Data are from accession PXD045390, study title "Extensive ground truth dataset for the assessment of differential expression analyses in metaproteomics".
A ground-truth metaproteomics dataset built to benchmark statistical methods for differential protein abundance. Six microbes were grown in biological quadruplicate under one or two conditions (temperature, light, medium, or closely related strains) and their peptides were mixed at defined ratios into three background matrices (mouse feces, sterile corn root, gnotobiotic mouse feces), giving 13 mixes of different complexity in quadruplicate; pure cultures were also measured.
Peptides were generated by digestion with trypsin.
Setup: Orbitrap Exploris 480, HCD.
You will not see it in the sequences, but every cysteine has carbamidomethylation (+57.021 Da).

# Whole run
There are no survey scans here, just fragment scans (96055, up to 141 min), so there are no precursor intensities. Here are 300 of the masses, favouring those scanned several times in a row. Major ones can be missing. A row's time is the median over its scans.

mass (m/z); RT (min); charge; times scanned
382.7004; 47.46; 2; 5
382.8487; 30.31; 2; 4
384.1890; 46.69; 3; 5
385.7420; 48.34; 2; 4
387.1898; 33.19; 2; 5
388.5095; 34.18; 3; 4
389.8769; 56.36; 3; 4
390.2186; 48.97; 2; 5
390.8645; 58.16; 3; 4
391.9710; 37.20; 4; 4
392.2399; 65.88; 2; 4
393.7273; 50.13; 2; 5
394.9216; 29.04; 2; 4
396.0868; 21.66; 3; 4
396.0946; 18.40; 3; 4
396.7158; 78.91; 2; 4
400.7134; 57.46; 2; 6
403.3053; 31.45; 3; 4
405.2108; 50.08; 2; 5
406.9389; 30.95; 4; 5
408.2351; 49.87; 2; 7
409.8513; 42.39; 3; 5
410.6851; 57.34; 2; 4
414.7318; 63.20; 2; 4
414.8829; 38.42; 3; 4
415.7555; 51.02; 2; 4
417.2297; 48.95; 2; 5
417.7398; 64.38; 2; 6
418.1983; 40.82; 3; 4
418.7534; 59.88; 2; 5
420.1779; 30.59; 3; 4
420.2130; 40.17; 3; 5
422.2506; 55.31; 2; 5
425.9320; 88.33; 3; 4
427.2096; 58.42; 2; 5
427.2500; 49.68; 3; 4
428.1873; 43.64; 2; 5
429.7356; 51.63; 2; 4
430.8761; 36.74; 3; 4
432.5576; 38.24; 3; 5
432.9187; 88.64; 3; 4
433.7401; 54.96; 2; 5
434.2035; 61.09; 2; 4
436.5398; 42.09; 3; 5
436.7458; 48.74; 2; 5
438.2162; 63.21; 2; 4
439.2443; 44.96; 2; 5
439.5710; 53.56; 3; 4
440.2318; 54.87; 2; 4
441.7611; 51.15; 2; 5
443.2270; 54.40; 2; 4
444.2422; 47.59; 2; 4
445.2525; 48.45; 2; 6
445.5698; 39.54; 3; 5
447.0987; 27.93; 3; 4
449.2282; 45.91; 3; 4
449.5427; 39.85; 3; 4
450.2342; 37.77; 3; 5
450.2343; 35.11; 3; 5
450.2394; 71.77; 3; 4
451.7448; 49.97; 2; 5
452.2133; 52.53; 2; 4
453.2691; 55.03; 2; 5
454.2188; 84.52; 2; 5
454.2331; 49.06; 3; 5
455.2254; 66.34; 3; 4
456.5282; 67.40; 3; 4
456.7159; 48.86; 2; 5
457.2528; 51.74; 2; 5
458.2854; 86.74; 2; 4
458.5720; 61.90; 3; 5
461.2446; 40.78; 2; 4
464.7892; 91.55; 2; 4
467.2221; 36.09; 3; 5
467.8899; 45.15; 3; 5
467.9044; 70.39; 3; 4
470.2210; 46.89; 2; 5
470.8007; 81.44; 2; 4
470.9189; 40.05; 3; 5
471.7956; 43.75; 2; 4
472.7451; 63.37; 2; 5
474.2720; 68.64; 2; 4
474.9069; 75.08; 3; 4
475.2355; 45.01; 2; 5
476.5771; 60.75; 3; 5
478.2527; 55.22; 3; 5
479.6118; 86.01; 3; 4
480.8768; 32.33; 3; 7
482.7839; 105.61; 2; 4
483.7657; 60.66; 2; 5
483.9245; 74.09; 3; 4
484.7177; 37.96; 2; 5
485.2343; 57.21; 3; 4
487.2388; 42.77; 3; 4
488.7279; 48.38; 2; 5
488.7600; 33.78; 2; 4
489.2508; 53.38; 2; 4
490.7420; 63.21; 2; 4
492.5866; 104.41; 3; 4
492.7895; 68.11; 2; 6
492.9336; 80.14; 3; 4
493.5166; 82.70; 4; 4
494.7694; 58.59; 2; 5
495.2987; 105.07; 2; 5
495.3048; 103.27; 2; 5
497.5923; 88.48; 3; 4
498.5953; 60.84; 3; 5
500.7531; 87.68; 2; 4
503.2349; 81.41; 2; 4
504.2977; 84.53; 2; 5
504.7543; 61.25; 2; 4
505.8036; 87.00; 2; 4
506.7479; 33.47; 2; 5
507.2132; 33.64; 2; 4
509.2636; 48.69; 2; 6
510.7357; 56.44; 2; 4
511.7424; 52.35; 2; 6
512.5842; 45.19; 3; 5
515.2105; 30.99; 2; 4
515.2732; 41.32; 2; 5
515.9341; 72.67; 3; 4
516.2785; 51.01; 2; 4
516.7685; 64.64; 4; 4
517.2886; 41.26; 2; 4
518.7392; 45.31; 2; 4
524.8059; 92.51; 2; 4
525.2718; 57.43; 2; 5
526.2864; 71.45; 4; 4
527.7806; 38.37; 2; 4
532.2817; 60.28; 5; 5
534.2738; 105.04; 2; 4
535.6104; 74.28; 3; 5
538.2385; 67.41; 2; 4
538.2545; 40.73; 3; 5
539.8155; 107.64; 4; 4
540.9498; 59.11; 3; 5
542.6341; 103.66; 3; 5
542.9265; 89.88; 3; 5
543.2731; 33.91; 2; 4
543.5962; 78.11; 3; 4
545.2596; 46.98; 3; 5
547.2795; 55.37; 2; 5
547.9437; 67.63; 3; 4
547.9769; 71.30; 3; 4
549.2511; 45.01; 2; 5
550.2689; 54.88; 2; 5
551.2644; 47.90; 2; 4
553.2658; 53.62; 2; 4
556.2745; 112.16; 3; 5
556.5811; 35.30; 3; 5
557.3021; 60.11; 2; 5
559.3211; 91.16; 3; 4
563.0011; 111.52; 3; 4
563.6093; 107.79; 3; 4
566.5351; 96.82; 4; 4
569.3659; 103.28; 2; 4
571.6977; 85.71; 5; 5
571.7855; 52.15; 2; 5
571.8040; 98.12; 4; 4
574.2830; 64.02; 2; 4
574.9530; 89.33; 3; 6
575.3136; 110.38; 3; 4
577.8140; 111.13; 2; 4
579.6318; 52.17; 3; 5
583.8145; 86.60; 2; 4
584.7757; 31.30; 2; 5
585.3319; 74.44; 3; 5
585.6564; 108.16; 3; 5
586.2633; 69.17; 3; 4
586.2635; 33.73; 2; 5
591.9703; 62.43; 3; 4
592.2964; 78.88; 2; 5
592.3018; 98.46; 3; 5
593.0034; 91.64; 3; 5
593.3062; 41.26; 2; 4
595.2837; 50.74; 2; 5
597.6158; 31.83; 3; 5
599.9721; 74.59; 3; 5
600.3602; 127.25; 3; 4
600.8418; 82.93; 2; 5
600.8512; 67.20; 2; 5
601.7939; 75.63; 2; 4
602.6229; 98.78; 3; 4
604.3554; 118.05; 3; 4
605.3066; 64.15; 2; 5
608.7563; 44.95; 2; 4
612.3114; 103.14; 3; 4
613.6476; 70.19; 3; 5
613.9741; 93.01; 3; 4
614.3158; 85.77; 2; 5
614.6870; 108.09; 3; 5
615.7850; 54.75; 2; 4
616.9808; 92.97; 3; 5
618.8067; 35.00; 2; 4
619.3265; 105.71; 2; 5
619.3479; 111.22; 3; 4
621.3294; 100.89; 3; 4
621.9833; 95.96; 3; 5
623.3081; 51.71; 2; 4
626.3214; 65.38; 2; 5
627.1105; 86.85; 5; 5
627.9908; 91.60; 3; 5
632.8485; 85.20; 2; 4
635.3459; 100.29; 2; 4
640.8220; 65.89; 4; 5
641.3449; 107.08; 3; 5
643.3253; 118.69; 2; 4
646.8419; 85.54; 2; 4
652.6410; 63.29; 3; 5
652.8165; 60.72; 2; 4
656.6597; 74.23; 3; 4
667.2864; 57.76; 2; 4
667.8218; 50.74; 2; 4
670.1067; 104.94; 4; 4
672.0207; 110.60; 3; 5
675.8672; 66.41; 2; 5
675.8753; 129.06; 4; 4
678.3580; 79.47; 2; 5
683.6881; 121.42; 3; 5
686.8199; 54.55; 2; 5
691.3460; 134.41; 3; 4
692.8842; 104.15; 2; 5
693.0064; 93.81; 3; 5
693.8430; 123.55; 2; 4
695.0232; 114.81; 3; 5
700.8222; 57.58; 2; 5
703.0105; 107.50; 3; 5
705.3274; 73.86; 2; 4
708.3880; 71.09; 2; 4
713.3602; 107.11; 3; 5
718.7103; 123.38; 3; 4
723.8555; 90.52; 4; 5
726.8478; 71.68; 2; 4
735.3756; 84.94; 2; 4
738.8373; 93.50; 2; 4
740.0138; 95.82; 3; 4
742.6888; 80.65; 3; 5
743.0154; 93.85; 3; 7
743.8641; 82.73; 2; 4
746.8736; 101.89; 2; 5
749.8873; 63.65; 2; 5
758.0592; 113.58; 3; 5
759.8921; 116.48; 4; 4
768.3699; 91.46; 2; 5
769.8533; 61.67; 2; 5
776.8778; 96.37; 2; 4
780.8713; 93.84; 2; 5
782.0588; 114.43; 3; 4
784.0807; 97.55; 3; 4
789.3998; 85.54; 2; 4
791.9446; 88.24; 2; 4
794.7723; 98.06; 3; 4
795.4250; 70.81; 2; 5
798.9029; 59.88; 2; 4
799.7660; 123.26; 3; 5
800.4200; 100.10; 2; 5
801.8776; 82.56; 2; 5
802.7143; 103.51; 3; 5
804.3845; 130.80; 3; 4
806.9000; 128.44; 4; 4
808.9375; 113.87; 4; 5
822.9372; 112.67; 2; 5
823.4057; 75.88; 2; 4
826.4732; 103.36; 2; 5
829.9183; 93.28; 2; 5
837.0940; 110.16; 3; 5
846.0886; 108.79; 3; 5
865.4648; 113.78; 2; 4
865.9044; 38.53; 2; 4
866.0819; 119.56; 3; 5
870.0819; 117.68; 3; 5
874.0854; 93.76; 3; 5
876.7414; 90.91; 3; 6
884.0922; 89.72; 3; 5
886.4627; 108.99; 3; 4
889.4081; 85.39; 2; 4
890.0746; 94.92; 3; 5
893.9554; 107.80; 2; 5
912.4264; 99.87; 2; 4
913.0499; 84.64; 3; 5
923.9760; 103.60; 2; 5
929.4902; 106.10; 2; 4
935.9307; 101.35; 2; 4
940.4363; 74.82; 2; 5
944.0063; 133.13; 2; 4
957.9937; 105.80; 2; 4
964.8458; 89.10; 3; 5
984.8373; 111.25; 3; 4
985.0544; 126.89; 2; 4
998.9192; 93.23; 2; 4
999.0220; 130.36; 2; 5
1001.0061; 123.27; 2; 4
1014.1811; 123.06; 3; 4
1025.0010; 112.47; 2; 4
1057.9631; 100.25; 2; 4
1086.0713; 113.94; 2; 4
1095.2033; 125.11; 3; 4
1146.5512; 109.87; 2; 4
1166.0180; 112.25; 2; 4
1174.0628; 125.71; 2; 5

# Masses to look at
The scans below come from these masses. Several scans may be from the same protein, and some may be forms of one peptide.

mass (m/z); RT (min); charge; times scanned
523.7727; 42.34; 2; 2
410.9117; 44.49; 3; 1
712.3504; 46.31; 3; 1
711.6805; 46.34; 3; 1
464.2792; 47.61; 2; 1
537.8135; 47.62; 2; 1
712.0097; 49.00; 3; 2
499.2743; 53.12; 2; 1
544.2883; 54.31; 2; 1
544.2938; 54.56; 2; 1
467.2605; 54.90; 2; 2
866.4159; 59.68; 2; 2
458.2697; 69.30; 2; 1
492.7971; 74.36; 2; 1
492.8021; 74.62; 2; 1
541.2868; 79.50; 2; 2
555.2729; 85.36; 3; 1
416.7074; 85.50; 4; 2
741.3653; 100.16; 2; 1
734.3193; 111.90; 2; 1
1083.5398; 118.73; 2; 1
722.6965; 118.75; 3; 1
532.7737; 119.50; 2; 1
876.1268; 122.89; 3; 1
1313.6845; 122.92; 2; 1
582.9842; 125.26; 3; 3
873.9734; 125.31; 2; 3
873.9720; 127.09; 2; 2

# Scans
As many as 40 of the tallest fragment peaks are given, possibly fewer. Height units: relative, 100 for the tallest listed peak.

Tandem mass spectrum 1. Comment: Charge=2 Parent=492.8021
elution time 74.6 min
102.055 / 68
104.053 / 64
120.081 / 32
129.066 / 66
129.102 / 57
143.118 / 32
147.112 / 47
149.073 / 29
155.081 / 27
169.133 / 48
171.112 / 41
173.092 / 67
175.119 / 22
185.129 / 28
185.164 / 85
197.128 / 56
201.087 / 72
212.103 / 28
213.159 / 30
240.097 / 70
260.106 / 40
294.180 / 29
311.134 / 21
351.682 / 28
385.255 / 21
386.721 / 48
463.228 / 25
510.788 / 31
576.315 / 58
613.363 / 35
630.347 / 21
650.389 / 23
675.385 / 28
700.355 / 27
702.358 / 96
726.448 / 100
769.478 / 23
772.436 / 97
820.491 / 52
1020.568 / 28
Candidate: IVPVIMAGGK 90%
Peak assignments:
y8: 772.436
a2: 185.164
imm. M: 104.053
y6: 576.315
y1-H2O: 129.102
y8^2: 386.721
y1: 147.112
internal-MAG: 260.106
b2: 213.159
y7: 675.385
y5: 463.228

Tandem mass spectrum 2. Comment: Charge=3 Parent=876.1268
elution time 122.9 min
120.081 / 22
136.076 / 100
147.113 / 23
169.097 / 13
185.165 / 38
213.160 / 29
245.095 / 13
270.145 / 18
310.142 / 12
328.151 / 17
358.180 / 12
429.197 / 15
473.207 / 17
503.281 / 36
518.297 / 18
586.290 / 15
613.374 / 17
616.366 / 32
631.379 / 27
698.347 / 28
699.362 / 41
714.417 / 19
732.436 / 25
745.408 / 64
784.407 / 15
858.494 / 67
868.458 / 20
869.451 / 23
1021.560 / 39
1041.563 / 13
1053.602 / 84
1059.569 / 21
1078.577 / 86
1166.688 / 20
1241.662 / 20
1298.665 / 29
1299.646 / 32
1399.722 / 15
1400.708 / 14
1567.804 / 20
Candidate: LVTFGITPTEPATGYGYIEIGDALK 99%
Peak assignments:
imm. Y: 136.076
y10: 1078.577
y8: 858.494
y7: 745.408
y9: 1021.560
a2: 185.165
y5: 503.281
y6: 616.366
b2: 213.160
y12: 1298.665
b6: 631.379
b7: 732.436
y1: 147.113
imm. F: 120.081
b10: 1059.569
y15: 1567.804
b7-H2O: 714.417
internal-PAT: 270.145
b5: 518.297
b6-H2O: 613.374
internal-PTE: 328.151
internal-TPTE: 429.197
y13: 1399.722
y15^2: 784.407
b10-H2O: 1041.563
internal-PA: 169.097
internal-PTE-H2O: 310.142

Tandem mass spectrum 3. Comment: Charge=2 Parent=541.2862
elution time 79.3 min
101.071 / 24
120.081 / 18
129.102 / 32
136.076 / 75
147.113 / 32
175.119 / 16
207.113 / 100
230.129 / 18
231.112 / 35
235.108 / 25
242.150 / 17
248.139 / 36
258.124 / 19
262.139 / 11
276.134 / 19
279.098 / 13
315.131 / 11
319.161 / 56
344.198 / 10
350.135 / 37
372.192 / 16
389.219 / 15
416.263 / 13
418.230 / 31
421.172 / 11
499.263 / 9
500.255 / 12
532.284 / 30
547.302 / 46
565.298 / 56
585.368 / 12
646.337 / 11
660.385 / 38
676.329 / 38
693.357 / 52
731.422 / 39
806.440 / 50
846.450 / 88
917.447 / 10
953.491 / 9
Candidate: QFIQFVGDK 99%
Peak assignments:
y3: 319.161
y5: 565.298
y6: 693.357
y7: 806.440
y6-NH3: 676.329
a2: 248.139
y1-H2O: 129.102
y1: 147.113
y4: 418.230
prec-H2O^2: 532.284
a1: 101.071
b2-H2O: 258.124
b2: 276.134
imm. F: 120.081
internal-IQ: 242.150
b3-NH3: 372.192
b3: 389.219
b4-NH3: 500.255
y2: 262.139
b5-H2O: 646.337
b8-H2O: 917.447
b4-H2O: 499.263
Apparently also in the isolation window: AYDALMQIR (2+, m/z 540.78): y1 175.119, b2 235.108, b3 350.135, y3 416.263, b4 421.172, y4 547.302, y5 660.385, y6 731.422, y7 846.450

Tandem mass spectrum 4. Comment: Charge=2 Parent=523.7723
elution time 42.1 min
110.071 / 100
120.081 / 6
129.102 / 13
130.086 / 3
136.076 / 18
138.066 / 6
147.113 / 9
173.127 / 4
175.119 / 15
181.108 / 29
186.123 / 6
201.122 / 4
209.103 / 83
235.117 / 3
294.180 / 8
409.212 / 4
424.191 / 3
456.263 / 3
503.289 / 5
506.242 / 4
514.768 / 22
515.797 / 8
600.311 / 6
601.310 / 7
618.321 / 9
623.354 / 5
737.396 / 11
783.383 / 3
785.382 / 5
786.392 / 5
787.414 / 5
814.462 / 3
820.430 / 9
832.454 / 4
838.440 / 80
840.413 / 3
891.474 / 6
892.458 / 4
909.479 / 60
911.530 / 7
Candidate: HATNTLFSR 99%
Peak assignments:
imm. H: 110.071
b2: 209.103
y7: 838.440
y8: 909.479
a2: 181.108
prec-H2O^2: 514.768
y1: 175.119
y6: 737.396
y7-H2O: 820.430
imm. F: 120.081
y8-H2O: 891.474
y5: 623.354
b7: 785.382
y3: 409.212
y8-NH3: 892.458
b4: 424.191

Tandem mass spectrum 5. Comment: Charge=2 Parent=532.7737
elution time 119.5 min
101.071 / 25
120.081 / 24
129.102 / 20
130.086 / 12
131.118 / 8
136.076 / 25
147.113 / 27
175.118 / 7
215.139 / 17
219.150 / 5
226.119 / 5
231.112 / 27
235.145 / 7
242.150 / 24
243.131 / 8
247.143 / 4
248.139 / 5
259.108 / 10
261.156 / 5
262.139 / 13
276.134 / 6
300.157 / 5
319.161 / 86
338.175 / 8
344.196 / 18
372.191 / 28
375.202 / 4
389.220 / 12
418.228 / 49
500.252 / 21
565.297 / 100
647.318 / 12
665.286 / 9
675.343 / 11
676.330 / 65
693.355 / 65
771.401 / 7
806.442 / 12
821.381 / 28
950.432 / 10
Relative to scan 3, this peptide measures about 17.03 Da lighter. Shared peaks include that scan's y1, y2, y3, y4, y5, y6 and y7. Shifted by that mass: that scan's b2 to 259.108, b3 to 372.191.
Candidate: (pyro)-QFIQFVGDK 99%
Peak assignments:
y5: 565.297
y3: 319.161
y6: 693.355
y6-NH3: 676.330
y4: 418.228
b3: 372.191
y1: 147.113
a2: 231.112
imm. Q: 101.071
imm. F: 120.081
internal-IQ: 242.150
b4: 500.252
y1-H2O: 129.102
a3: 344.196
y2: 262.139
internal-FIQ: 389.220
b5: 647.318
y7: 806.442
y1-NH3: 130.086
y6-H2O: 675.343
b2: 259.108
y6-H2O^2: 338.175
internal-QF: 276.134
internal-QF-CO: 248.139
internal-FV-CO: 219.150
internal-FV: 247.143
internal-QFV: 375.202

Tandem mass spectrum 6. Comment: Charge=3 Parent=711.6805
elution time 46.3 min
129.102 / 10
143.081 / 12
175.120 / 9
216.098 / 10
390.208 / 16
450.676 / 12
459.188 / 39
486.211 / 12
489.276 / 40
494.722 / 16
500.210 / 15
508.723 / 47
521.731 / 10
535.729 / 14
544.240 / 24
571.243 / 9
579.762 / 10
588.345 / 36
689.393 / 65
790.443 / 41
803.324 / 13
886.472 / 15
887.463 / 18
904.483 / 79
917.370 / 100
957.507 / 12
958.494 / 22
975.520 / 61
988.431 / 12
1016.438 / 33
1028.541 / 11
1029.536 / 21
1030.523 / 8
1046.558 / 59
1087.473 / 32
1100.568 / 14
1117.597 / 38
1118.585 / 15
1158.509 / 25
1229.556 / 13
Candidate: SGTRDDNGNVAAANTTVVNTR 99%
Peak assignments:
b9: 917.370
y8: 904.483
y6: 689.393
y9: 975.520
y10: 1046.558
b10^2: 508.723
y7: 790.443
y4: 489.276
b9^2: 459.188
y11: 1117.597
y5: 588.345
b10: 1016.438
b11: 1087.473
b12: 1158.509
b11^2: 544.240
y9-NH3: 958.494
y10-NH3: 1029.536
y8-NH3: 887.463
y3: 390.208
b5-NH3: 500.210
y8-H2O: 886.472
y11-NH3: 1100.568
b11-NH3^2: 535.729
b13: 1229.556
b8: 803.324
internal-AA: 143.081
b9-NH3^2: 450.676
y9-H2O: 957.507
y10-H2O: 1028.541
b12^2: 579.762
internal-NT: 216.098
b12-NH3^2: 571.243
y1: 175.120

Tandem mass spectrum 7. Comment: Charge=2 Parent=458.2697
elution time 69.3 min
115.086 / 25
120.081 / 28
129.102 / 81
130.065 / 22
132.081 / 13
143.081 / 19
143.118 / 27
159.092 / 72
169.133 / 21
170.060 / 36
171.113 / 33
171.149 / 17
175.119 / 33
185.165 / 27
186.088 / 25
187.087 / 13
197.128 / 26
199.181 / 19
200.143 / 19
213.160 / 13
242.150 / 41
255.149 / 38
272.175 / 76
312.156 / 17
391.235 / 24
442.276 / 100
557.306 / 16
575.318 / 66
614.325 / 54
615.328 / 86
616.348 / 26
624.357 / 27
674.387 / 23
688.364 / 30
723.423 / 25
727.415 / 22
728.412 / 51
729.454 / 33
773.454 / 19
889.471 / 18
Candidate: AAVVPSPFK 99%
Peak assignments:
y1-H2O: 129.102
y5: 575.318
b3: 242.150
imm. F: 120.081
a2: 115.086
y3: 391.235
y6: 674.387
b2: 143.081
y7: 773.454
y5-H2O: 557.306

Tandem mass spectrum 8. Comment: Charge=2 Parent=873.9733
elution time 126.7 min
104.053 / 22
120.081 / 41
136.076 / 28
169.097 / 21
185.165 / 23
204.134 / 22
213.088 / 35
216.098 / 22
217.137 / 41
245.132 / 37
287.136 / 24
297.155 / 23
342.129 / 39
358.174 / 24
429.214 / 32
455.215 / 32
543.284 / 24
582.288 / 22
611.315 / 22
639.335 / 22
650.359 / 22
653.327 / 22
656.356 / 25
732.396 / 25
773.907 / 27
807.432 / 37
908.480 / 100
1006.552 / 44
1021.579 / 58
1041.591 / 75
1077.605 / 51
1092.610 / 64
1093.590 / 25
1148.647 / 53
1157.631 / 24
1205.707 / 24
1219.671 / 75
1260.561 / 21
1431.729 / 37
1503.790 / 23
Candidate: NTAAAVAAAATLAGELFGK 60% / NTAAAVAAAATLAADLFGK 40%
Different peptides fit this precursor.
Peak assignments (best match):
y13: 1219.671
y12: 1148.647
y11: 1077.605
y10: 1006.552
imm. F: 120.081
b5: 429.214
b3: 287.136
b4: 358.174
y2: 204.134
y6: 650.359
b7-NH3: 582.288
b2: 216.098
b8-NH3: 653.327

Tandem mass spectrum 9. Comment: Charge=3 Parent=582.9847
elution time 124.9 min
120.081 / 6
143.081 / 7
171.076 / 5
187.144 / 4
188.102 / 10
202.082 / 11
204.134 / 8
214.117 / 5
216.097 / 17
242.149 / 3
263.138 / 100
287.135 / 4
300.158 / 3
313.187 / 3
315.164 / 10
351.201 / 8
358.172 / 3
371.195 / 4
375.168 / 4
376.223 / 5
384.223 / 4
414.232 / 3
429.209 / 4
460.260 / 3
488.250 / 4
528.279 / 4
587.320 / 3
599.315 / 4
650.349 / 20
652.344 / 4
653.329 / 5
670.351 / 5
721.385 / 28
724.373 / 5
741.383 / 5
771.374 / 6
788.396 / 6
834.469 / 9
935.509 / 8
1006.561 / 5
Candidate: NTAAAVAAAATLAGELFGK 65% / NTAAAVAAAATLAADLFGK 30%
Different peptides fit this precursor.
Peak assignments (best match):
y7: 721.385
y6: 650.349
b2: 216.097
internal-TAAA: 315.164
a2: 188.102
y8: 834.469
y9: 935.509
y3: 351.201
y2: 204.134
internal-AA: 143.081
imm. F: 120.081
y10: 1006.561
b9: 741.383
b8: 670.351
internal-AAA: 214.117
b8-NH3: 653.329
b5: 429.209
b6: 528.279
b8-H2O: 652.344
b7: 599.315
b3: 287.135
internal-LAGE: 371.195
internal-AAV: 242.149
b4: 358.172
internal-AAAV: 313.187

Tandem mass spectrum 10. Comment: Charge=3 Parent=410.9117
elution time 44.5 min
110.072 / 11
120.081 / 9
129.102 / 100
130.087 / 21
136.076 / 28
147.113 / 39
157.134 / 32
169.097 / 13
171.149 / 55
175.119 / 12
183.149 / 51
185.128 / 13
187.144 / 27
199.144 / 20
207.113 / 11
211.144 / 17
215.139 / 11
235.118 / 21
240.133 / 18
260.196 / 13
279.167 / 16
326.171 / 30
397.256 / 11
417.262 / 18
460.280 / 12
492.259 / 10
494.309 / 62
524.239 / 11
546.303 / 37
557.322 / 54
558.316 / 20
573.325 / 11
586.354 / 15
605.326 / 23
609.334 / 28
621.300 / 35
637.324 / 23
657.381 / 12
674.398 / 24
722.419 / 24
Candidate: RFIEKPALEK 90%
Peak assignments:
y1-H2O: 129.102
y5: 557.322
y1: 147.113
b4: 546.303
b5: 674.398
y1-NH3: 130.087
b3: 417.262
y5^2: 279.167
y4: 460.280
imm. F: 120.081

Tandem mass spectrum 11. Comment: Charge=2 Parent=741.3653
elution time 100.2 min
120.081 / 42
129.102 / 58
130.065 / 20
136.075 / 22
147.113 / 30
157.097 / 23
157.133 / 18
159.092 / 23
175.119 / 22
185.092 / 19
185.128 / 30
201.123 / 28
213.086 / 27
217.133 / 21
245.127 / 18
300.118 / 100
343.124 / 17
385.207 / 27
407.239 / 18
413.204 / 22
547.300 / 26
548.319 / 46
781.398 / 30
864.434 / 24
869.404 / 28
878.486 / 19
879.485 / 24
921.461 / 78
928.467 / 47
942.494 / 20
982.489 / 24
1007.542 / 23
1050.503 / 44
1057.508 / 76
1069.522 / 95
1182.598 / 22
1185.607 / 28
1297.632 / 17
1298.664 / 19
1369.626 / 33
Candidate: SPDISIDYAIMEK 99%
Peak assignments:
b3: 300.118
y9: 1069.522
b10-H2O: 1057.508
y1-H2O: 129.102
y1: 147.113
y7: 869.404
a4: 385.207
y8: 982.489
a2: 157.097
b4: 413.204
imm. Y: 136.075
y10: 1182.598
b2: 185.092
y11: 1297.632
Apparently also in the isolation window: ALLKEFSFPFRQ (2+, m/z 741.91): b2 185.128, y4 547.300, y6 781.398, y7 928.467, y9 1185.607

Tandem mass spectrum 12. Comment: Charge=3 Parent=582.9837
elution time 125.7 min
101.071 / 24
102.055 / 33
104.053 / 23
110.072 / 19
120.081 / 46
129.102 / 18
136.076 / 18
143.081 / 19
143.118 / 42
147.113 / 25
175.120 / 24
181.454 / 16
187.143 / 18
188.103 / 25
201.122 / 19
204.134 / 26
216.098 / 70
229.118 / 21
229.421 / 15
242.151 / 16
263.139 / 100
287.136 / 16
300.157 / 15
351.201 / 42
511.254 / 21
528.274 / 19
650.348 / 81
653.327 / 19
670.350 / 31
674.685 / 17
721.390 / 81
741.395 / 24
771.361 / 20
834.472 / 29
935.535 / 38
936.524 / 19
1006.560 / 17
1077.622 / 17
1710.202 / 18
Candidate: NTAAAVAAAATLAGELFGK 80% / NTAAAVAAAATLAADLFGK 15%
Different peptides fit this precursor.
Peak assignments (best match):
y6: 650.348
y7: 721.390
b2: 216.098
imm. F: 120.081
y3: 351.201
y9: 935.535
imm. E: 102.055
b8: 670.350
y8: 834.472
y2: 204.134
a2: 188.103
y1: 147.113
b9: 741.395
b6-NH3: 511.254
b6: 528.274
b8-NH3: 653.327
internal-AA: 143.081
y1-H2O: 129.102
y10: 1006.560
internal-AAV: 242.151
b3: 287.136
internal-GEL: 300.157

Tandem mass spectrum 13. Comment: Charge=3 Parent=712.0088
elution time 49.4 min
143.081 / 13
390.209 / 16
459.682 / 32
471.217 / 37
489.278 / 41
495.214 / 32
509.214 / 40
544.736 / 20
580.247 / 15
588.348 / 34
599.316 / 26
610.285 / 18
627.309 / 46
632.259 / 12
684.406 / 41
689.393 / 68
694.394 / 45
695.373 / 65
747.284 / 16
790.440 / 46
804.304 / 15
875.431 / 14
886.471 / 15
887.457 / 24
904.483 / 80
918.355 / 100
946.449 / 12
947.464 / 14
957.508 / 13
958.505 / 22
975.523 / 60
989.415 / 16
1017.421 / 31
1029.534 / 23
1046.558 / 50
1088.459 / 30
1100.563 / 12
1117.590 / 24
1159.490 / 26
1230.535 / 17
Against scan 6, the neutral mass is about 0.98 Da heavier. Shared peaks include that scan's y4, y5, y6, y7, y8, y9, y10 and y11. Moved by the same mass, divided by the ion's charge: that scan's b8 to 804.304, b9 to 918.355, b9^2 to 459.682, b10 to 1017.421, b10^2 to 509.214.
Candidate: SGTRDDN(deam)GNVAAANTTVVNTR 98%
Peak assignments:
b9: 918.355
y8: 904.483
y6: 689.393
y9: 975.523
y10: 1046.558
y7: 790.440
y4: 489.278
b10^2: 509.214
y5: 588.348
b9^2: 459.682
b10: 1017.421
b11: 1088.459
b12: 1159.490
y8-NH3: 887.457
y11: 1117.590
y10-NH3: 1029.534
y9-NH3: 958.505
b11^2: 544.736
b13: 1230.535
y3: 390.209
b7: 747.284
y8-H2O: 886.471
b12^2: 580.247
b8: 804.304
internal-AA: 143.081
y9-H2O: 957.508
b6: 632.259
y11-NH3: 1100.563

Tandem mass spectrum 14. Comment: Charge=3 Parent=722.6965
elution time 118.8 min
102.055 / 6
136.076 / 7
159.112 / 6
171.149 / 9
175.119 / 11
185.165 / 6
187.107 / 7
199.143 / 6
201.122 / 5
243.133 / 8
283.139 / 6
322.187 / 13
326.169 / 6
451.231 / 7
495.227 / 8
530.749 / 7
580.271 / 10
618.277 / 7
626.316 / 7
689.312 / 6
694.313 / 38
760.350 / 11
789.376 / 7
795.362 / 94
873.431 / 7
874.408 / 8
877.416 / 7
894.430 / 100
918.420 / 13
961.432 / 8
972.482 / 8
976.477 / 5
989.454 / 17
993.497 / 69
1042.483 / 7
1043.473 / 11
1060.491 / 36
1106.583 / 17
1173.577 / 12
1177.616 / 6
Candidate: VSNPDLYEAAIVVTNEEFR 99%
Peak assignments:
y7: 894.430
y6: 795.362
y8: 993.497
y5: 694.313
b10: 1060.491
b9: 989.454
y9: 1106.583
y2: 322.187
b8: 918.420
b11: 1173.577
b10-NH3: 1043.473
y1: 175.119
y4: 580.271
internal-VV-CO: 171.149
b7: 789.376
b10-H2O: 1042.483
b2: 187.107
y3: 451.231
imm. Y: 136.076
internal-PDLYE: 618.277
b6: 626.316
y10: 1177.616
b3-H2O: 283.139
internal-PDLYEA: 689.312
a2: 159.112
internal-PDL: 326.169
internal-VV: 199.143
imm. E: 102.055
y8-NH3: 976.477
internal-VT: 201.122

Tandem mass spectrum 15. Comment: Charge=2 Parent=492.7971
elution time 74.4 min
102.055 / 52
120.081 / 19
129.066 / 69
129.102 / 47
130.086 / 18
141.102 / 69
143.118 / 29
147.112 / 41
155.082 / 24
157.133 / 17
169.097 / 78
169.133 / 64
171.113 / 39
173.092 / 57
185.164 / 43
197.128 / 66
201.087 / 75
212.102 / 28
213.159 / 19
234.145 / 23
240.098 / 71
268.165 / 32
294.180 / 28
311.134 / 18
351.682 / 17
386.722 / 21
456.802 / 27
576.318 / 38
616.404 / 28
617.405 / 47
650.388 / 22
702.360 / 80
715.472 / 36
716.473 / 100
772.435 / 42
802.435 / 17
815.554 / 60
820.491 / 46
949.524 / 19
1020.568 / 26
Same precursor as scan 1 and at about the same time. Recurring here: that scan's b2, y1, y6, y8 and y8^2.
Candidate: IVPVIMAGGK 90%
Peak assignments:
y1-H2O: 129.102
a2: 185.164
y8: 772.435
y1: 147.112
y6: 576.318
y8^2: 386.722
b2: 213.159
y1-NH3: 130.086

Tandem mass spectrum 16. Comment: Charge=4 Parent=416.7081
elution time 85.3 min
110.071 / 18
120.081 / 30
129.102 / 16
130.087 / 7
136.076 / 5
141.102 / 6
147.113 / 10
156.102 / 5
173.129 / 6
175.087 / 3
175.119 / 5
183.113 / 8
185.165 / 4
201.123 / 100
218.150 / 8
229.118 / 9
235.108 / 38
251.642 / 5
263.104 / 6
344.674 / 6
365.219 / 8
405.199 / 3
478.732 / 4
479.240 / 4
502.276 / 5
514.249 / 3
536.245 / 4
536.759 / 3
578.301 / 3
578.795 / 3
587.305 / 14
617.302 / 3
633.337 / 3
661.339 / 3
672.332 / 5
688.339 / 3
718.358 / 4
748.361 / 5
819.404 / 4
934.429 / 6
Candidate: DLDFTRLDADHFAK 99%
Peak assignments:
a2: 201.123
internal-DF-CO: 235.108
imm. F: 120.081
imm. H: 110.071
y1-H2O: 129.102
y10^2: 587.305
y1: 147.113
b2: 229.118
y3^2: 183.113
y3: 365.219
y2: 218.150
y1-NH3: 130.087
y6^2: 344.674
internal-DF: 263.104
y4: 502.276
b6: 748.361
y4^2: 251.642
y12^3: 479.240
y12^2: 718.358
y6: 688.339
y10-NH3^2: 578.795
y10-H2O^2: 578.301
y5: 617.302

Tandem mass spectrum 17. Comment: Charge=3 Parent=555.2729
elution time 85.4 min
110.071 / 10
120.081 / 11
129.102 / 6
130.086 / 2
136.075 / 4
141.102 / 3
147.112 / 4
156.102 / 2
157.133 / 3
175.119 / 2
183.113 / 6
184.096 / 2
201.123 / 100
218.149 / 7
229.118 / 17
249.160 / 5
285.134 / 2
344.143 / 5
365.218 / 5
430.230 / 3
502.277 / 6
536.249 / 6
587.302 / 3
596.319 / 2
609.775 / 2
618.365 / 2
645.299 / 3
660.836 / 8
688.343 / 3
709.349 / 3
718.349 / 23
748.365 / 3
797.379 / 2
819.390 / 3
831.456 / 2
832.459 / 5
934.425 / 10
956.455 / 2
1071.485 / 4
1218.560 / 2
The same neutral mass as scan 16, in a different charge state and at about the same time. The peaks in common include scan 16's y1, y2, y3, y3^2, y4, y6, y10^2 and y12^2.
Candidate: DLDFTRLDADHFAK 99%
Peak assignments:
a2: 201.123
y12^2: 718.349
b2: 229.118
imm. F: 120.081
imm. H: 110.071
y11^2: 660.836
y2: 218.149
y4: 502.277
y1-H2O: 129.102
y3^2: 183.113
y3: 365.218
b3: 344.143
y1: 147.112
b6: 748.365
y12-H2O^2: 709.349
y6: 688.343
y10^2: 587.302
internal-HF: 285.134
y1-NH3: 130.086

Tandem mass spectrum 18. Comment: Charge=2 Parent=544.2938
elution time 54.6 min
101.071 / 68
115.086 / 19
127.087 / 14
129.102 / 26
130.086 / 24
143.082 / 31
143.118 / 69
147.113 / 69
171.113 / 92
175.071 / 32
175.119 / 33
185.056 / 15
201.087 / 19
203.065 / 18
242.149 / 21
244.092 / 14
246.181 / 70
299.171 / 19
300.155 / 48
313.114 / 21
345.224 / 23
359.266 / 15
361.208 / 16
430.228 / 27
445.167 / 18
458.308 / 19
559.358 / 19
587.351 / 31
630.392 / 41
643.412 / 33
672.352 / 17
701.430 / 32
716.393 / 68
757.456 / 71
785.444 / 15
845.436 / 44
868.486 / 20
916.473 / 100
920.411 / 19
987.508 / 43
Candidate: DSQNVGQLVK 95%
Peak assignments:
y7: 757.456
y2: 246.181
y1: 147.113
imm. Q: 101.071
y6: 643.412
a2: 175.071
y1-H2O: 129.102
y1-NH3: 130.086
b3-H2O: 313.114
y8-NH3: 868.486
internal-GQL: 299.171
b2: 203.065
b4: 445.167
y3: 359.266
b2-H2O: 185.056
Apparently also in the isolation window: VAAEEEIAVR (2+, m/z 543.79): b2 171.113, y1 175.119, b3 242.149, y3 345.224, y4 458.308, y5 587.351, y6 716.393, y7 845.436, y8 916.473, y9 987.508

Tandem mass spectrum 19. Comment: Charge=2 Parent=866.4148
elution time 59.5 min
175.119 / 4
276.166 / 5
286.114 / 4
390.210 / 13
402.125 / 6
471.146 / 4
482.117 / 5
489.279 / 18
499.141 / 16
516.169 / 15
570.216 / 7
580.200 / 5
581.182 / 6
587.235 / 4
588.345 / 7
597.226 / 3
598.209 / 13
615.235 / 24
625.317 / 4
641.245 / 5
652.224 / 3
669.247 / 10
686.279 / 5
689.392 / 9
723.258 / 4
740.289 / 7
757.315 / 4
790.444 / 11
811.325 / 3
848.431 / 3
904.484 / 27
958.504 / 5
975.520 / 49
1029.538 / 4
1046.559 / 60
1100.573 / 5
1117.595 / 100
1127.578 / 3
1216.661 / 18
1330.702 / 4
Compared with scan 6, this peptide measures about 401.20 Da lighter. Shared peaks include that scan's y4, y5, y6, y7, y8, y9, y10 and y11. Moved by the same mass: that scan's b8 to 402.125 (b4 here), b9 to 516.169 (b5 here), b10 to 615.235 (b6 here), b11 to 686.279 (b7 here), b12 to 757.315 (b8 here).
Candidate: DDNGNVAAANTTVVNTR 99%
Peak assignments:
y11: 1117.595
y10: 1046.559
y9: 975.520
y8: 904.484
b6: 615.235
y12: 1216.661
y4: 489.279
b5-NH3: 499.141
b5: 516.169
y3: 390.210
b6-NH3: 598.209
y7: 790.444
b7-NH3: 669.247
y6: 689.392
b8-NH3: 740.289
y5: 588.345
b4: 402.125
b7: 686.279
y9-NH3: 958.504
y11-NH3: 1100.573
y2: 276.166
y1: 175.119
b8: 757.315
internal-NGN: 286.114
y13: 1330.702
y10-NH3: 1029.538
b6-H2O: 597.226
b9-NH3: 811.325

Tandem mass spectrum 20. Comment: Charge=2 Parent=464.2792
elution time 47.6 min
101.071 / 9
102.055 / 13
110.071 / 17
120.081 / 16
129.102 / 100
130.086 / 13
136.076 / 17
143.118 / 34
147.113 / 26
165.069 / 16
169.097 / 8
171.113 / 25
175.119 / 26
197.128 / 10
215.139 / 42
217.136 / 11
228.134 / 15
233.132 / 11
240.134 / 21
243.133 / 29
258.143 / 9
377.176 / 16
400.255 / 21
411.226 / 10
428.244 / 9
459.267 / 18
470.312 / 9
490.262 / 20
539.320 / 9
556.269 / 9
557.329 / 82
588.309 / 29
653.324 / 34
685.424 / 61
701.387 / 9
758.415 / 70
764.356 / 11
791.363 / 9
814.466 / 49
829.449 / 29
Against scan 10, this peptide measures about 303.17 Da lighter. Shared peaks include scan 10's y1 and y5. Shifted by that mass: that scan's b4 to 243.133 (b2 here).
Candidate: IEKPALEK 99%
Peak assignments:
y1-H2O: 129.102
y5: 557.329
y6: 685.424
y7: 814.466
a2: 215.139
b2: 243.133
y1: 147.113
y1-NH3: 130.086
imm. E: 102.055
internal-PALE: 411.226
y2-H2O: 258.143
b5: 539.320

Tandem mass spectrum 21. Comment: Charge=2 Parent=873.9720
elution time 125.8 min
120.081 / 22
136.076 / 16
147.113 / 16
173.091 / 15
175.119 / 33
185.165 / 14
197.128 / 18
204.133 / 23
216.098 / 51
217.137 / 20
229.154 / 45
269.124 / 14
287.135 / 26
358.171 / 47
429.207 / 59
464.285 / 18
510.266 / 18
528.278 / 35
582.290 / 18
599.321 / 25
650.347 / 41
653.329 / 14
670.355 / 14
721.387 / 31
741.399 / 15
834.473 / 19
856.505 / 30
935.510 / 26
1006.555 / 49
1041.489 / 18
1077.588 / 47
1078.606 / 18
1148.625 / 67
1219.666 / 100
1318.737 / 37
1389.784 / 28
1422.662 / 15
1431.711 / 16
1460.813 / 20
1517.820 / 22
Candidate: NTAAAVAAAATLAGELFGK 75% / NTAAAVAAAATLAADLFGK 25%
Different peptides fit this precursor.
Peak assignments (best match):
y13: 1219.666
y12: 1148.625
b5: 429.207
b2: 216.098
y10: 1006.555
b4: 358.171
y11: 1077.588
y6: 650.347
y14: 1318.737
b6: 528.278
y7: 721.387
y15: 1389.784
b3: 287.135
y9: 935.510
b7: 599.321
y2: 204.133
imm. F: 120.081
y16: 1460.813
y8: 834.473
y4: 464.285
b6-H2O: 510.266
b7-NH3: 582.290
y1: 147.113
b9: 741.399
internal-TA: 173.091
b8-NH3: 653.329
b8: 670.355
b3-H2O: 269.124

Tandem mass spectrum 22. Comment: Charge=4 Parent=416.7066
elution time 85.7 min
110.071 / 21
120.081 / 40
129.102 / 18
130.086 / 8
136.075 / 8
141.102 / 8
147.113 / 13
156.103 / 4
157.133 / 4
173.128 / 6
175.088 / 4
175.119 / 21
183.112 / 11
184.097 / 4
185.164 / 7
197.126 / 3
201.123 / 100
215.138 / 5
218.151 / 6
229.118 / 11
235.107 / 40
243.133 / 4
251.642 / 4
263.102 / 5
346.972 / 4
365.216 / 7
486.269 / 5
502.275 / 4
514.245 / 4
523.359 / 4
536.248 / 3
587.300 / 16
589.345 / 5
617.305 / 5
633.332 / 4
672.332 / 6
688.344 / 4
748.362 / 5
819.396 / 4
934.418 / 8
Same neutral mass as scan 17, in a different charge state and at about the same time. Recurring here: that scan's b6, y1, y2, y3, y3^2, y4, y6 and y10^2.
Candidate: DLDFTRLDADHFAK 99%
Peak assignments:
a2: 201.123
imm. F: 120.081
internal-DF-CO: 235.107
imm. H: 110.071
y1-H2O: 129.102
y10^2: 587.300
y1: 147.113
y3^2: 183.112
b2: 229.118
y1-NH3: 130.086
y3: 365.216
y2: 218.151
b6: 748.362
y5: 617.305
internal-TRLD: 486.269
internal-DF: 263.102
y4^2: 251.642
y4-NH3^2: 243.133
y6: 688.344
y4: 502.275

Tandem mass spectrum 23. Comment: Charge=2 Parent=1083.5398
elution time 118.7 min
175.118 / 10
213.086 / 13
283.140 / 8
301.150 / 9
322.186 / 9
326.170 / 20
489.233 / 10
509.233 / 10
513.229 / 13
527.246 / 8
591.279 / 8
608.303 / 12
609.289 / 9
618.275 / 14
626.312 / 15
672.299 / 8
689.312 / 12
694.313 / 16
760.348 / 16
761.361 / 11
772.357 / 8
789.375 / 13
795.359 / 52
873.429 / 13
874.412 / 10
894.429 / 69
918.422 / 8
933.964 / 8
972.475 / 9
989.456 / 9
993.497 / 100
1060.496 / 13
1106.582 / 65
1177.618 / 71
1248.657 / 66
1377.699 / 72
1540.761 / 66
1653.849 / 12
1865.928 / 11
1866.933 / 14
The same neutral mass as scan 14, in a different charge state and at about the same time. Shared peaks include that scan's y1, y2, y5, y6, y7, y8, y9 and y10.
Candidate: VSNPDLYEAAIVVTNEEFR 99%
Peak assignments:
y8: 993.497
y12: 1377.699
y10: 1177.618
y7: 894.429
y11: 1248.657
y13: 1540.761
y9: 1106.582
y6: 795.359
internal-PDL: 326.170
y5: 694.313
b6: 626.312
y16 13C: 1866.933
internal-PDLYE: 618.275
b5: 513.229
b7: 789.375
b10: 1060.496
internal-PD: 213.086
y14: 1653.849
internal-PDLYEA: 689.312
b6-H2O: 608.303
y16: 1865.928
internal-PDLY: 489.233
y1: 175.118
b6-NH3: 609.289
y2: 322.186
b9: 989.456
b3: 301.150
b8: 918.422
b3-H2O: 283.140

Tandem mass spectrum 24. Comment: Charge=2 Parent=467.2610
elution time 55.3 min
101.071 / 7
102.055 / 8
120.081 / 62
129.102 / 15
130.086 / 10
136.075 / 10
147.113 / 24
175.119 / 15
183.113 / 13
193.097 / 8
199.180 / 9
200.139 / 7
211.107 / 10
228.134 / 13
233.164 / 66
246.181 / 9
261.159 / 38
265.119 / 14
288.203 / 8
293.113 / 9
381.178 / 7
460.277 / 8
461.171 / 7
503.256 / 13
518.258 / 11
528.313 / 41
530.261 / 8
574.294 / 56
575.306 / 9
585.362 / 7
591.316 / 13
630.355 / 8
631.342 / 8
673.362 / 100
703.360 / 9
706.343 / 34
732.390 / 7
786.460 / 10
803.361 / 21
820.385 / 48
Candidate: FLVAEQAR 99%
Peak assignments:
y6: 673.362
a2: 233.164
imm. F: 120.081
y5: 574.294
b2: 261.159
y1: 175.119
y4: 503.256
imm. E: 102.055
imm. Q: 101.071
Apparently also in the isolation window: LNDMDVVK (2+, m/z 467.24): y1 147.113, b2 228.134, y2 246.181, y4 460.277, y5 591.316, y6 706.343, y7 820.385

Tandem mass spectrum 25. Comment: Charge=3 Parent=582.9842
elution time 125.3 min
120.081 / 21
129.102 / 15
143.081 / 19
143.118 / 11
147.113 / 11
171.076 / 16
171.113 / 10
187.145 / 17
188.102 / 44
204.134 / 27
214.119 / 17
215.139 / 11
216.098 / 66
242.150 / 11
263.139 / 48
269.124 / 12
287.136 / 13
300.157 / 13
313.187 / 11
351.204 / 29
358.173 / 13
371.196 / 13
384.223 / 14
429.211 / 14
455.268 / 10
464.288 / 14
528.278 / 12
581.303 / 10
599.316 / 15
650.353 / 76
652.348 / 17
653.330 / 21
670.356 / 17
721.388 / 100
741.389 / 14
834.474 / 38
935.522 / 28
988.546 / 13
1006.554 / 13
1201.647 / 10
Candidate: NTAAAVAAAATLAGELFGK 80% / NTAAAVAAAATLAADLFGK 20%
Different peptides fit this precursor.
Peak assignments (best match):
y7: 721.388
y6: 650.353
b2: 216.098
a2: 188.102
y8: 834.474
y3: 351.204
y9: 935.522
y2: 204.134
b8-NH3: 653.330
imm. F: 120.081
internal-AA: 143.081
b8-H2O: 652.348
internal-AAA: 214.119
internal-TL-CO: 187.145
b8: 670.356
b7: 599.316
y1-H2O: 129.102
b5: 429.211
b9: 741.389
y4: 464.288
internal-LAGE: 371.196
b4: 358.173
y10: 1006.554
b3: 287.136
y10-H2O: 988.546
internal-GEL: 300.157
b6: 528.278
b3-H2O: 269.124
y1: 147.113
internal-AAV: 242.150
internal-AAAV: 313.187
internal-TL: 215.139
internal-AV-CO: 143.118
internal-AV: 171.113
b7-H2O: 581.303

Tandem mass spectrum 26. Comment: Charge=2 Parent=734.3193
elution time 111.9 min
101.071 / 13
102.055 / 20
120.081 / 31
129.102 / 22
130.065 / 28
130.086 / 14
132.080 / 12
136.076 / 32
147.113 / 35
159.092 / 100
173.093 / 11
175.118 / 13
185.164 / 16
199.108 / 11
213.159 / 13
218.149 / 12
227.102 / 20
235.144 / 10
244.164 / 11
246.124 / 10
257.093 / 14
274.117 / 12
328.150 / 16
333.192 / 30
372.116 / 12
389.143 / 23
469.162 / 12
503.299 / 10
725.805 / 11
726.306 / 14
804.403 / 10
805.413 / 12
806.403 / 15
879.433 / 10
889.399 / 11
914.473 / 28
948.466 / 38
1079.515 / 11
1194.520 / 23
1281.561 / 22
Candidate: WSDMGSWDAVWK 99%
Peak assignments:
imm. W: 159.092
y8: 948.466
y1: 147.113
y2: 333.192
y10: 1194.520
b3: 389.143
y1-H2O: 129.102
y11: 1281.561
y1-NH3: 130.086
prec-NH3^2 13C: 726.306
b2: 274.117
prec-NH3^2: 725.805
y9: 1079.515
y4: 503.299
y6: 804.403
a2: 246.124

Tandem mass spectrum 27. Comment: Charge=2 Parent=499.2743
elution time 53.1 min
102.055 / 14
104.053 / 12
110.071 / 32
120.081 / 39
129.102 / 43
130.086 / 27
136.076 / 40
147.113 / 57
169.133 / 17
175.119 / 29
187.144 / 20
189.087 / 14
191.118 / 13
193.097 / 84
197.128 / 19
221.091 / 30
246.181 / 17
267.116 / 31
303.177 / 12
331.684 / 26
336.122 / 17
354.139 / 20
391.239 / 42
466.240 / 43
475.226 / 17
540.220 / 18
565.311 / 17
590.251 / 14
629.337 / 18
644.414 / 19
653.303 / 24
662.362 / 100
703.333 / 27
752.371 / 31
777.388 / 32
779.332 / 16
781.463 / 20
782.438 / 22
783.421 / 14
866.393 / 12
Candidate: SEHWIVVK 99%
Peak assignments:
y1: 147.113
y1-H2O: 129.102
y6^2: 391.239
imm. H: 110.071
b6: 752.371
y1-NH3: 130.086
b5: 653.303
b3: 354.139
y5: 644.414
b4: 540.220
y2: 246.181
imm. E: 102.055
a2: 189.087

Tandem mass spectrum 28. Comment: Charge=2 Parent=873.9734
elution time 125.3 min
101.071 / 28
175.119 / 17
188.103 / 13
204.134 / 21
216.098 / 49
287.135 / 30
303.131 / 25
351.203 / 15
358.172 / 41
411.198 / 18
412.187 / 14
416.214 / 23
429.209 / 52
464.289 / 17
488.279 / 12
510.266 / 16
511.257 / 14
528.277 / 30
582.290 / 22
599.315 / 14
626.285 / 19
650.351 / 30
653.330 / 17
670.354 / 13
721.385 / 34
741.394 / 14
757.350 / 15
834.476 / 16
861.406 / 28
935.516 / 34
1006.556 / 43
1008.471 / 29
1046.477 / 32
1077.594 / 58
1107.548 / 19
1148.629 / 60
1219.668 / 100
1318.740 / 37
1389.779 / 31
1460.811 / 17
Candidate: NTAAAVAAAATLAADLFGK 45% / NTAAAVAAAATLAGELFGK 45%
Different peptides fit this precursor.
Peak assignments (best match):
y13: 1219.668
y12: 1148.629
y11: 1077.594
b5: 429.209
b2: 216.098
y10: 1006.556
b4: 358.172
y14: 1318.740
y9: 935.516
y7: 721.385
y15: 1389.779
b6: 528.277
y6: 650.351
b3: 287.135
b7-NH3: 582.290
y2: 204.134
b5-H2O: 411.198
y16: 1460.811
b8-NH3: 653.330
y4: 464.289
y8: 834.476
b6-H2O: 510.266
y3: 351.203
b7: 599.315
b9: 741.394
b6-NH3: 511.257
b5-NH3: 412.187
b8: 670.354
a2: 188.103

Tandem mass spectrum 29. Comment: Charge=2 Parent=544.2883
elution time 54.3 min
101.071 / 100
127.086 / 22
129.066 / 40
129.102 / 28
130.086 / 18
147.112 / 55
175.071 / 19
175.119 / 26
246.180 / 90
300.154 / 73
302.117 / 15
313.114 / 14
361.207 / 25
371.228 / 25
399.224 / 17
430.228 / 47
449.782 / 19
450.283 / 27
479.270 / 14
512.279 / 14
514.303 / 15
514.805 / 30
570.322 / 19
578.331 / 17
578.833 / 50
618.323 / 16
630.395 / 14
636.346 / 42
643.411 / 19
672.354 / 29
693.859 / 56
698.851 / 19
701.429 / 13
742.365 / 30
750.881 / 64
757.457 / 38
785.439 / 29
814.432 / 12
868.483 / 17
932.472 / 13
The same precursor as scan 18 and at about the same time. Recurring here: that scan's y1, y2, y6 and y7.
Candidate: DSQNVGQLVK 85%
Peak assignments:
imm. Q: 101.071
y2: 246.180
y1: 147.112
y7: 757.457
y1-H2O: 129.102
y6: 643.411
a2: 175.071
y1-NH3: 130.086
y8-NH3: 868.483
b3-H2O: 313.114
Apparently also in the isolation window: GPM(ox)IIEPGEK (2+, m/z 543.78): b3 302.117, y4 430.228, y6 672.354, y7 785.439, y8 932.472

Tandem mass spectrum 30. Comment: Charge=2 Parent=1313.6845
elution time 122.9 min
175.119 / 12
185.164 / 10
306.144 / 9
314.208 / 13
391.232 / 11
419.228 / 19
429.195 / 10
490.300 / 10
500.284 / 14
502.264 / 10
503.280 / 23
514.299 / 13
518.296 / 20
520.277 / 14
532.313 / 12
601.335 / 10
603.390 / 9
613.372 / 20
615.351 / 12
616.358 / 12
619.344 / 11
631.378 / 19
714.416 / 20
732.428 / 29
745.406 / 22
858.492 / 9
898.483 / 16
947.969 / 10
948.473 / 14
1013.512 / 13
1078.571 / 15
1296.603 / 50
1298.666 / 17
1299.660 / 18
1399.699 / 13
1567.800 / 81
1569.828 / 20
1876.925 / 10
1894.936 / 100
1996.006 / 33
The same neutral mass as scan 2, at another charge and at about the same time. The peaks in common include scan 2's y5, y6, y7, y8, y10, y12, y13 and y15.
Candidate: LVTFGITPTEPATGYGYIEIGDALK 99%
Peak assignments:
y18: 1894.936
y15: 1567.800
y19: 1996.006
b7: 732.428
y5: 503.280
y7: 745.406
b6-H2O: 613.372
b7-H2O: 714.416
b5: 518.296
internal-TFGI: 419.228
b6: 631.378
y12 13C: 1299.660
y12: 1298.666
y10: 1078.571
b5-H2O: 500.284
y18^2 13C: 948.473
b3: 314.208
y13: 1399.699
y6: 616.358
internal-TPTE: 429.195
a5: 490.300
y18-H2O: 1876.925
a2: 185.164
y18^2: 947.969
internal-TFG: 306.144
y8: 858.492

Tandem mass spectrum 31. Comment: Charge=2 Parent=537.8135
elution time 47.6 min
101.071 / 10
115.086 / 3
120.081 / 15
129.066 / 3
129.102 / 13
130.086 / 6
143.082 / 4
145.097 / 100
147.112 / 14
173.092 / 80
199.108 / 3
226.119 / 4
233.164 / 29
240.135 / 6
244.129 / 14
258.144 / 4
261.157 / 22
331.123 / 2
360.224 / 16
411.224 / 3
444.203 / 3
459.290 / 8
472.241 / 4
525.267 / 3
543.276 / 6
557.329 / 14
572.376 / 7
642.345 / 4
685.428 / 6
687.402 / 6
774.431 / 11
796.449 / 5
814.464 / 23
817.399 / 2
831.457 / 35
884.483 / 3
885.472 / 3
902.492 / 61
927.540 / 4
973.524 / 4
Compared with scan 20, this peptide measures about 147.07 Da heavier. Shared peaks include that scan's y1, y5, y6 and y7.
Candidate: FIEKPALEK 99%
Peak assignments:
a2: 233.164
y7: 814.464
b2: 261.157
imm. F: 120.081
y1: 147.112
y5: 557.329
y1-H2O: 129.102
y1-NH3: 130.086
y6: 685.428
y7-H2O: 796.449
y8: 927.540
y2-H2O: 258.144
internal-PALE: 411.224
Apparently also in the isolation window: TAAGSDLVVNK (2+, m/z 537.79): b2 173.092, b3 244.129, y3 360.224, y4 459.290, y5 572.376, y6 687.402, y7 774.431, y8 831.457, y9 902.492, y10 973.524

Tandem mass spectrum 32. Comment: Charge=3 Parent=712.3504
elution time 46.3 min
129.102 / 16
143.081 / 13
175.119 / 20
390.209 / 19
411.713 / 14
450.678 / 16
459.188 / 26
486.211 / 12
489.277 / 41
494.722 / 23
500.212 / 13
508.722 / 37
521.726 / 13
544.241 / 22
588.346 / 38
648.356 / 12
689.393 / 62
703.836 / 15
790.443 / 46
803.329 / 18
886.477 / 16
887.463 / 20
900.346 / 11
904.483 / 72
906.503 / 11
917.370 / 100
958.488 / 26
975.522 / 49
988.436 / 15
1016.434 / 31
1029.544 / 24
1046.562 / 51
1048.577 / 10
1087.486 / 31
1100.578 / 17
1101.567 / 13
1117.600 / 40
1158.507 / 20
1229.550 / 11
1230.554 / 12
Candidate: SGTRDDNGNVAAANTTVVNTR via the M+2 peak 99%
Peak assignments:
b9: 917.370
y8: 904.483
y6: 689.393
y10: 1046.562
y9: 975.522
y7: 790.443
y4: 489.277
y11: 1117.600
y5: 588.346
b10^2: 508.722
b10: 1016.434
b9^2: 459.188
y9-NH3: 958.488
b11^2: 544.241
y8-NH3: 887.463
b12: 1158.507
y1: 175.119
y3: 390.209
b8: 803.329
y11-NH3: 1100.578
y8-H2O: 886.477
b9-NH3^2: 450.678
b5-NH3: 500.212
internal-AA: 143.081
b13 13C: 1230.554
b13: 1229.550
b9-NH3: 900.346

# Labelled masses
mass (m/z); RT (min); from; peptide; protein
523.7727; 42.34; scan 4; HATNTLFSR; mannose-1-phosphate guanylyltransferase (Q1MD16)
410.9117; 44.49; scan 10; RFIEKPALEK; mannose-1-phosphate guanylyltransferase (Q1MD16)
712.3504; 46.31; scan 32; SGTRDDNGNVAAANTTVVNTR via the M+2 peak; mannose-1-phosphate guanylyltransferase (Q1MD16)
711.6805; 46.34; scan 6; SGTRDDNGNVAAANTTVVNTR; mannose-1-phosphate guanylyltransferase (Q1MD16)
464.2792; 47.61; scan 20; IEKPALEK; mannose-1-phosphate guanylyltransferase (Q1MD16)
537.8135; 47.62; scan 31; FIEKPALEK; mannose-1-phosphate guanylyltransferase (Q1MD16)
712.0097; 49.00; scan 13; SGTRDDN(deam)GNVAAANTTVVNTR; mannose-1-phosphate guanylyltransferase (Q1MD16)
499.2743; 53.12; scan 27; SEHWIVVK; mannose-1-phosphate guanylyltransferase (Q1MD16)
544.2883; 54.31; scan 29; DSQNVGQLVK; mannose-1-phosphate guanylyltransferase (Q1MD16)
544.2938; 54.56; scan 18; DSQNVGQLVK; mannose-1-phosphate guanylyltransferase (Q1MD16)
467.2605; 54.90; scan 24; FLVAEQAR; mannose-1-phosphate guanylyltransferase (Q1MD16)
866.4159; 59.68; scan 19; DDNGNVAAANTTVVNTR; mannose-1-phosphate guanylyltransferase (Q1MD16)
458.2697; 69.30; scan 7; AAVVPSPFK; mannose-1-phosphate guanylyltransferase (Q1MD16)
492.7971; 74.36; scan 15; IVPVIMAGGK; mannose-1-phosphate guanylyltransferase (Q1MD16)
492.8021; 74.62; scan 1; IVPVIMAGGK; mannose-1-phosphate guanylyltransferase (Q1MD16)
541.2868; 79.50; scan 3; QFIQFVGDK; mannose-1-phosphate guanylyltransferase (Q1MD16)
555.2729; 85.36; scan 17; DLDFTRLDADHFAK; mannose-1-phosphate guanylyltransferase (Q1MD16)
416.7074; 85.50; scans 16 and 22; DLDFTRLDADHFAK; mannose-1-phosphate guanylyltransferase (Q1MD16)
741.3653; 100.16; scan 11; SPDISIDYAIMEK; mannose-1-phosphate guanylyltransferase (Q1MD16)
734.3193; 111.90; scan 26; WSDMGSWDAVWK; mannose-1-phosphate guanylyltransferase (Q1MD16)
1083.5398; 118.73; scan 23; VSNPDLYEAAIVVTNEEFR; mannose-1-phosphate guanylyltransferase (Q1MD16)
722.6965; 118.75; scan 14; VSNPDLYEAAIVVTNEEFR; mannose-1-phosphate guanylyltransferase (Q1MD16)
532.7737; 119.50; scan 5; (pyro)-QFIQFVGDK; mannose-1-phosphate guanylyltransferase (Q1MD16)
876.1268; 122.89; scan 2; LVTFGITPTEPATGYGYIEIGDALK; mannose-1-phosphate guanylyltransferase (Q1MD16)
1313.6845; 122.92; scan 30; LVTFGITPTEPATGYGYIEIGDALK; mannose-1-phosphate guanylyltransferase (Q1MD16)
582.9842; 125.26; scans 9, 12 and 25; NTAAAVAAAATLAGELFGK (uncertain); mannose-1-phosphate guanylyltransferase (Q1MD16), if the peptide is right
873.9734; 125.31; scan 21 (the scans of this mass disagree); NTAAAVAAAATLAGELFGK (uncertain); mannose-1-phosphate guanylyltransferase (Q1MD16), if the peptide is right
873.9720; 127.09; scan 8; NTAAAVAAAATLAGELFGK (uncertain); mannose-1-phosphate guanylyltransferase (Q1MD16), if the peptide is right

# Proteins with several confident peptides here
- Scans 1, 2, 3, 4, 5, 6, 7, 10, 11, 13, 14, 15, 16, 17, 18, 19, 20, 22, 23, 24, 26, 27, 29, 30, 31 and 32: 17 peptides of mannose-1-phosphate guanylyltransferase (RL3674, Q1MD16, Rhizobium johnstonii). These scans cover residues 501-509, 517-526, 541-549, 559-585, 655-679, 687-696, 745-771, 775-816, 851-860 and 916-923 of its 987 residues. Scans 8, 9, 12, 21 and 25 may belong here too.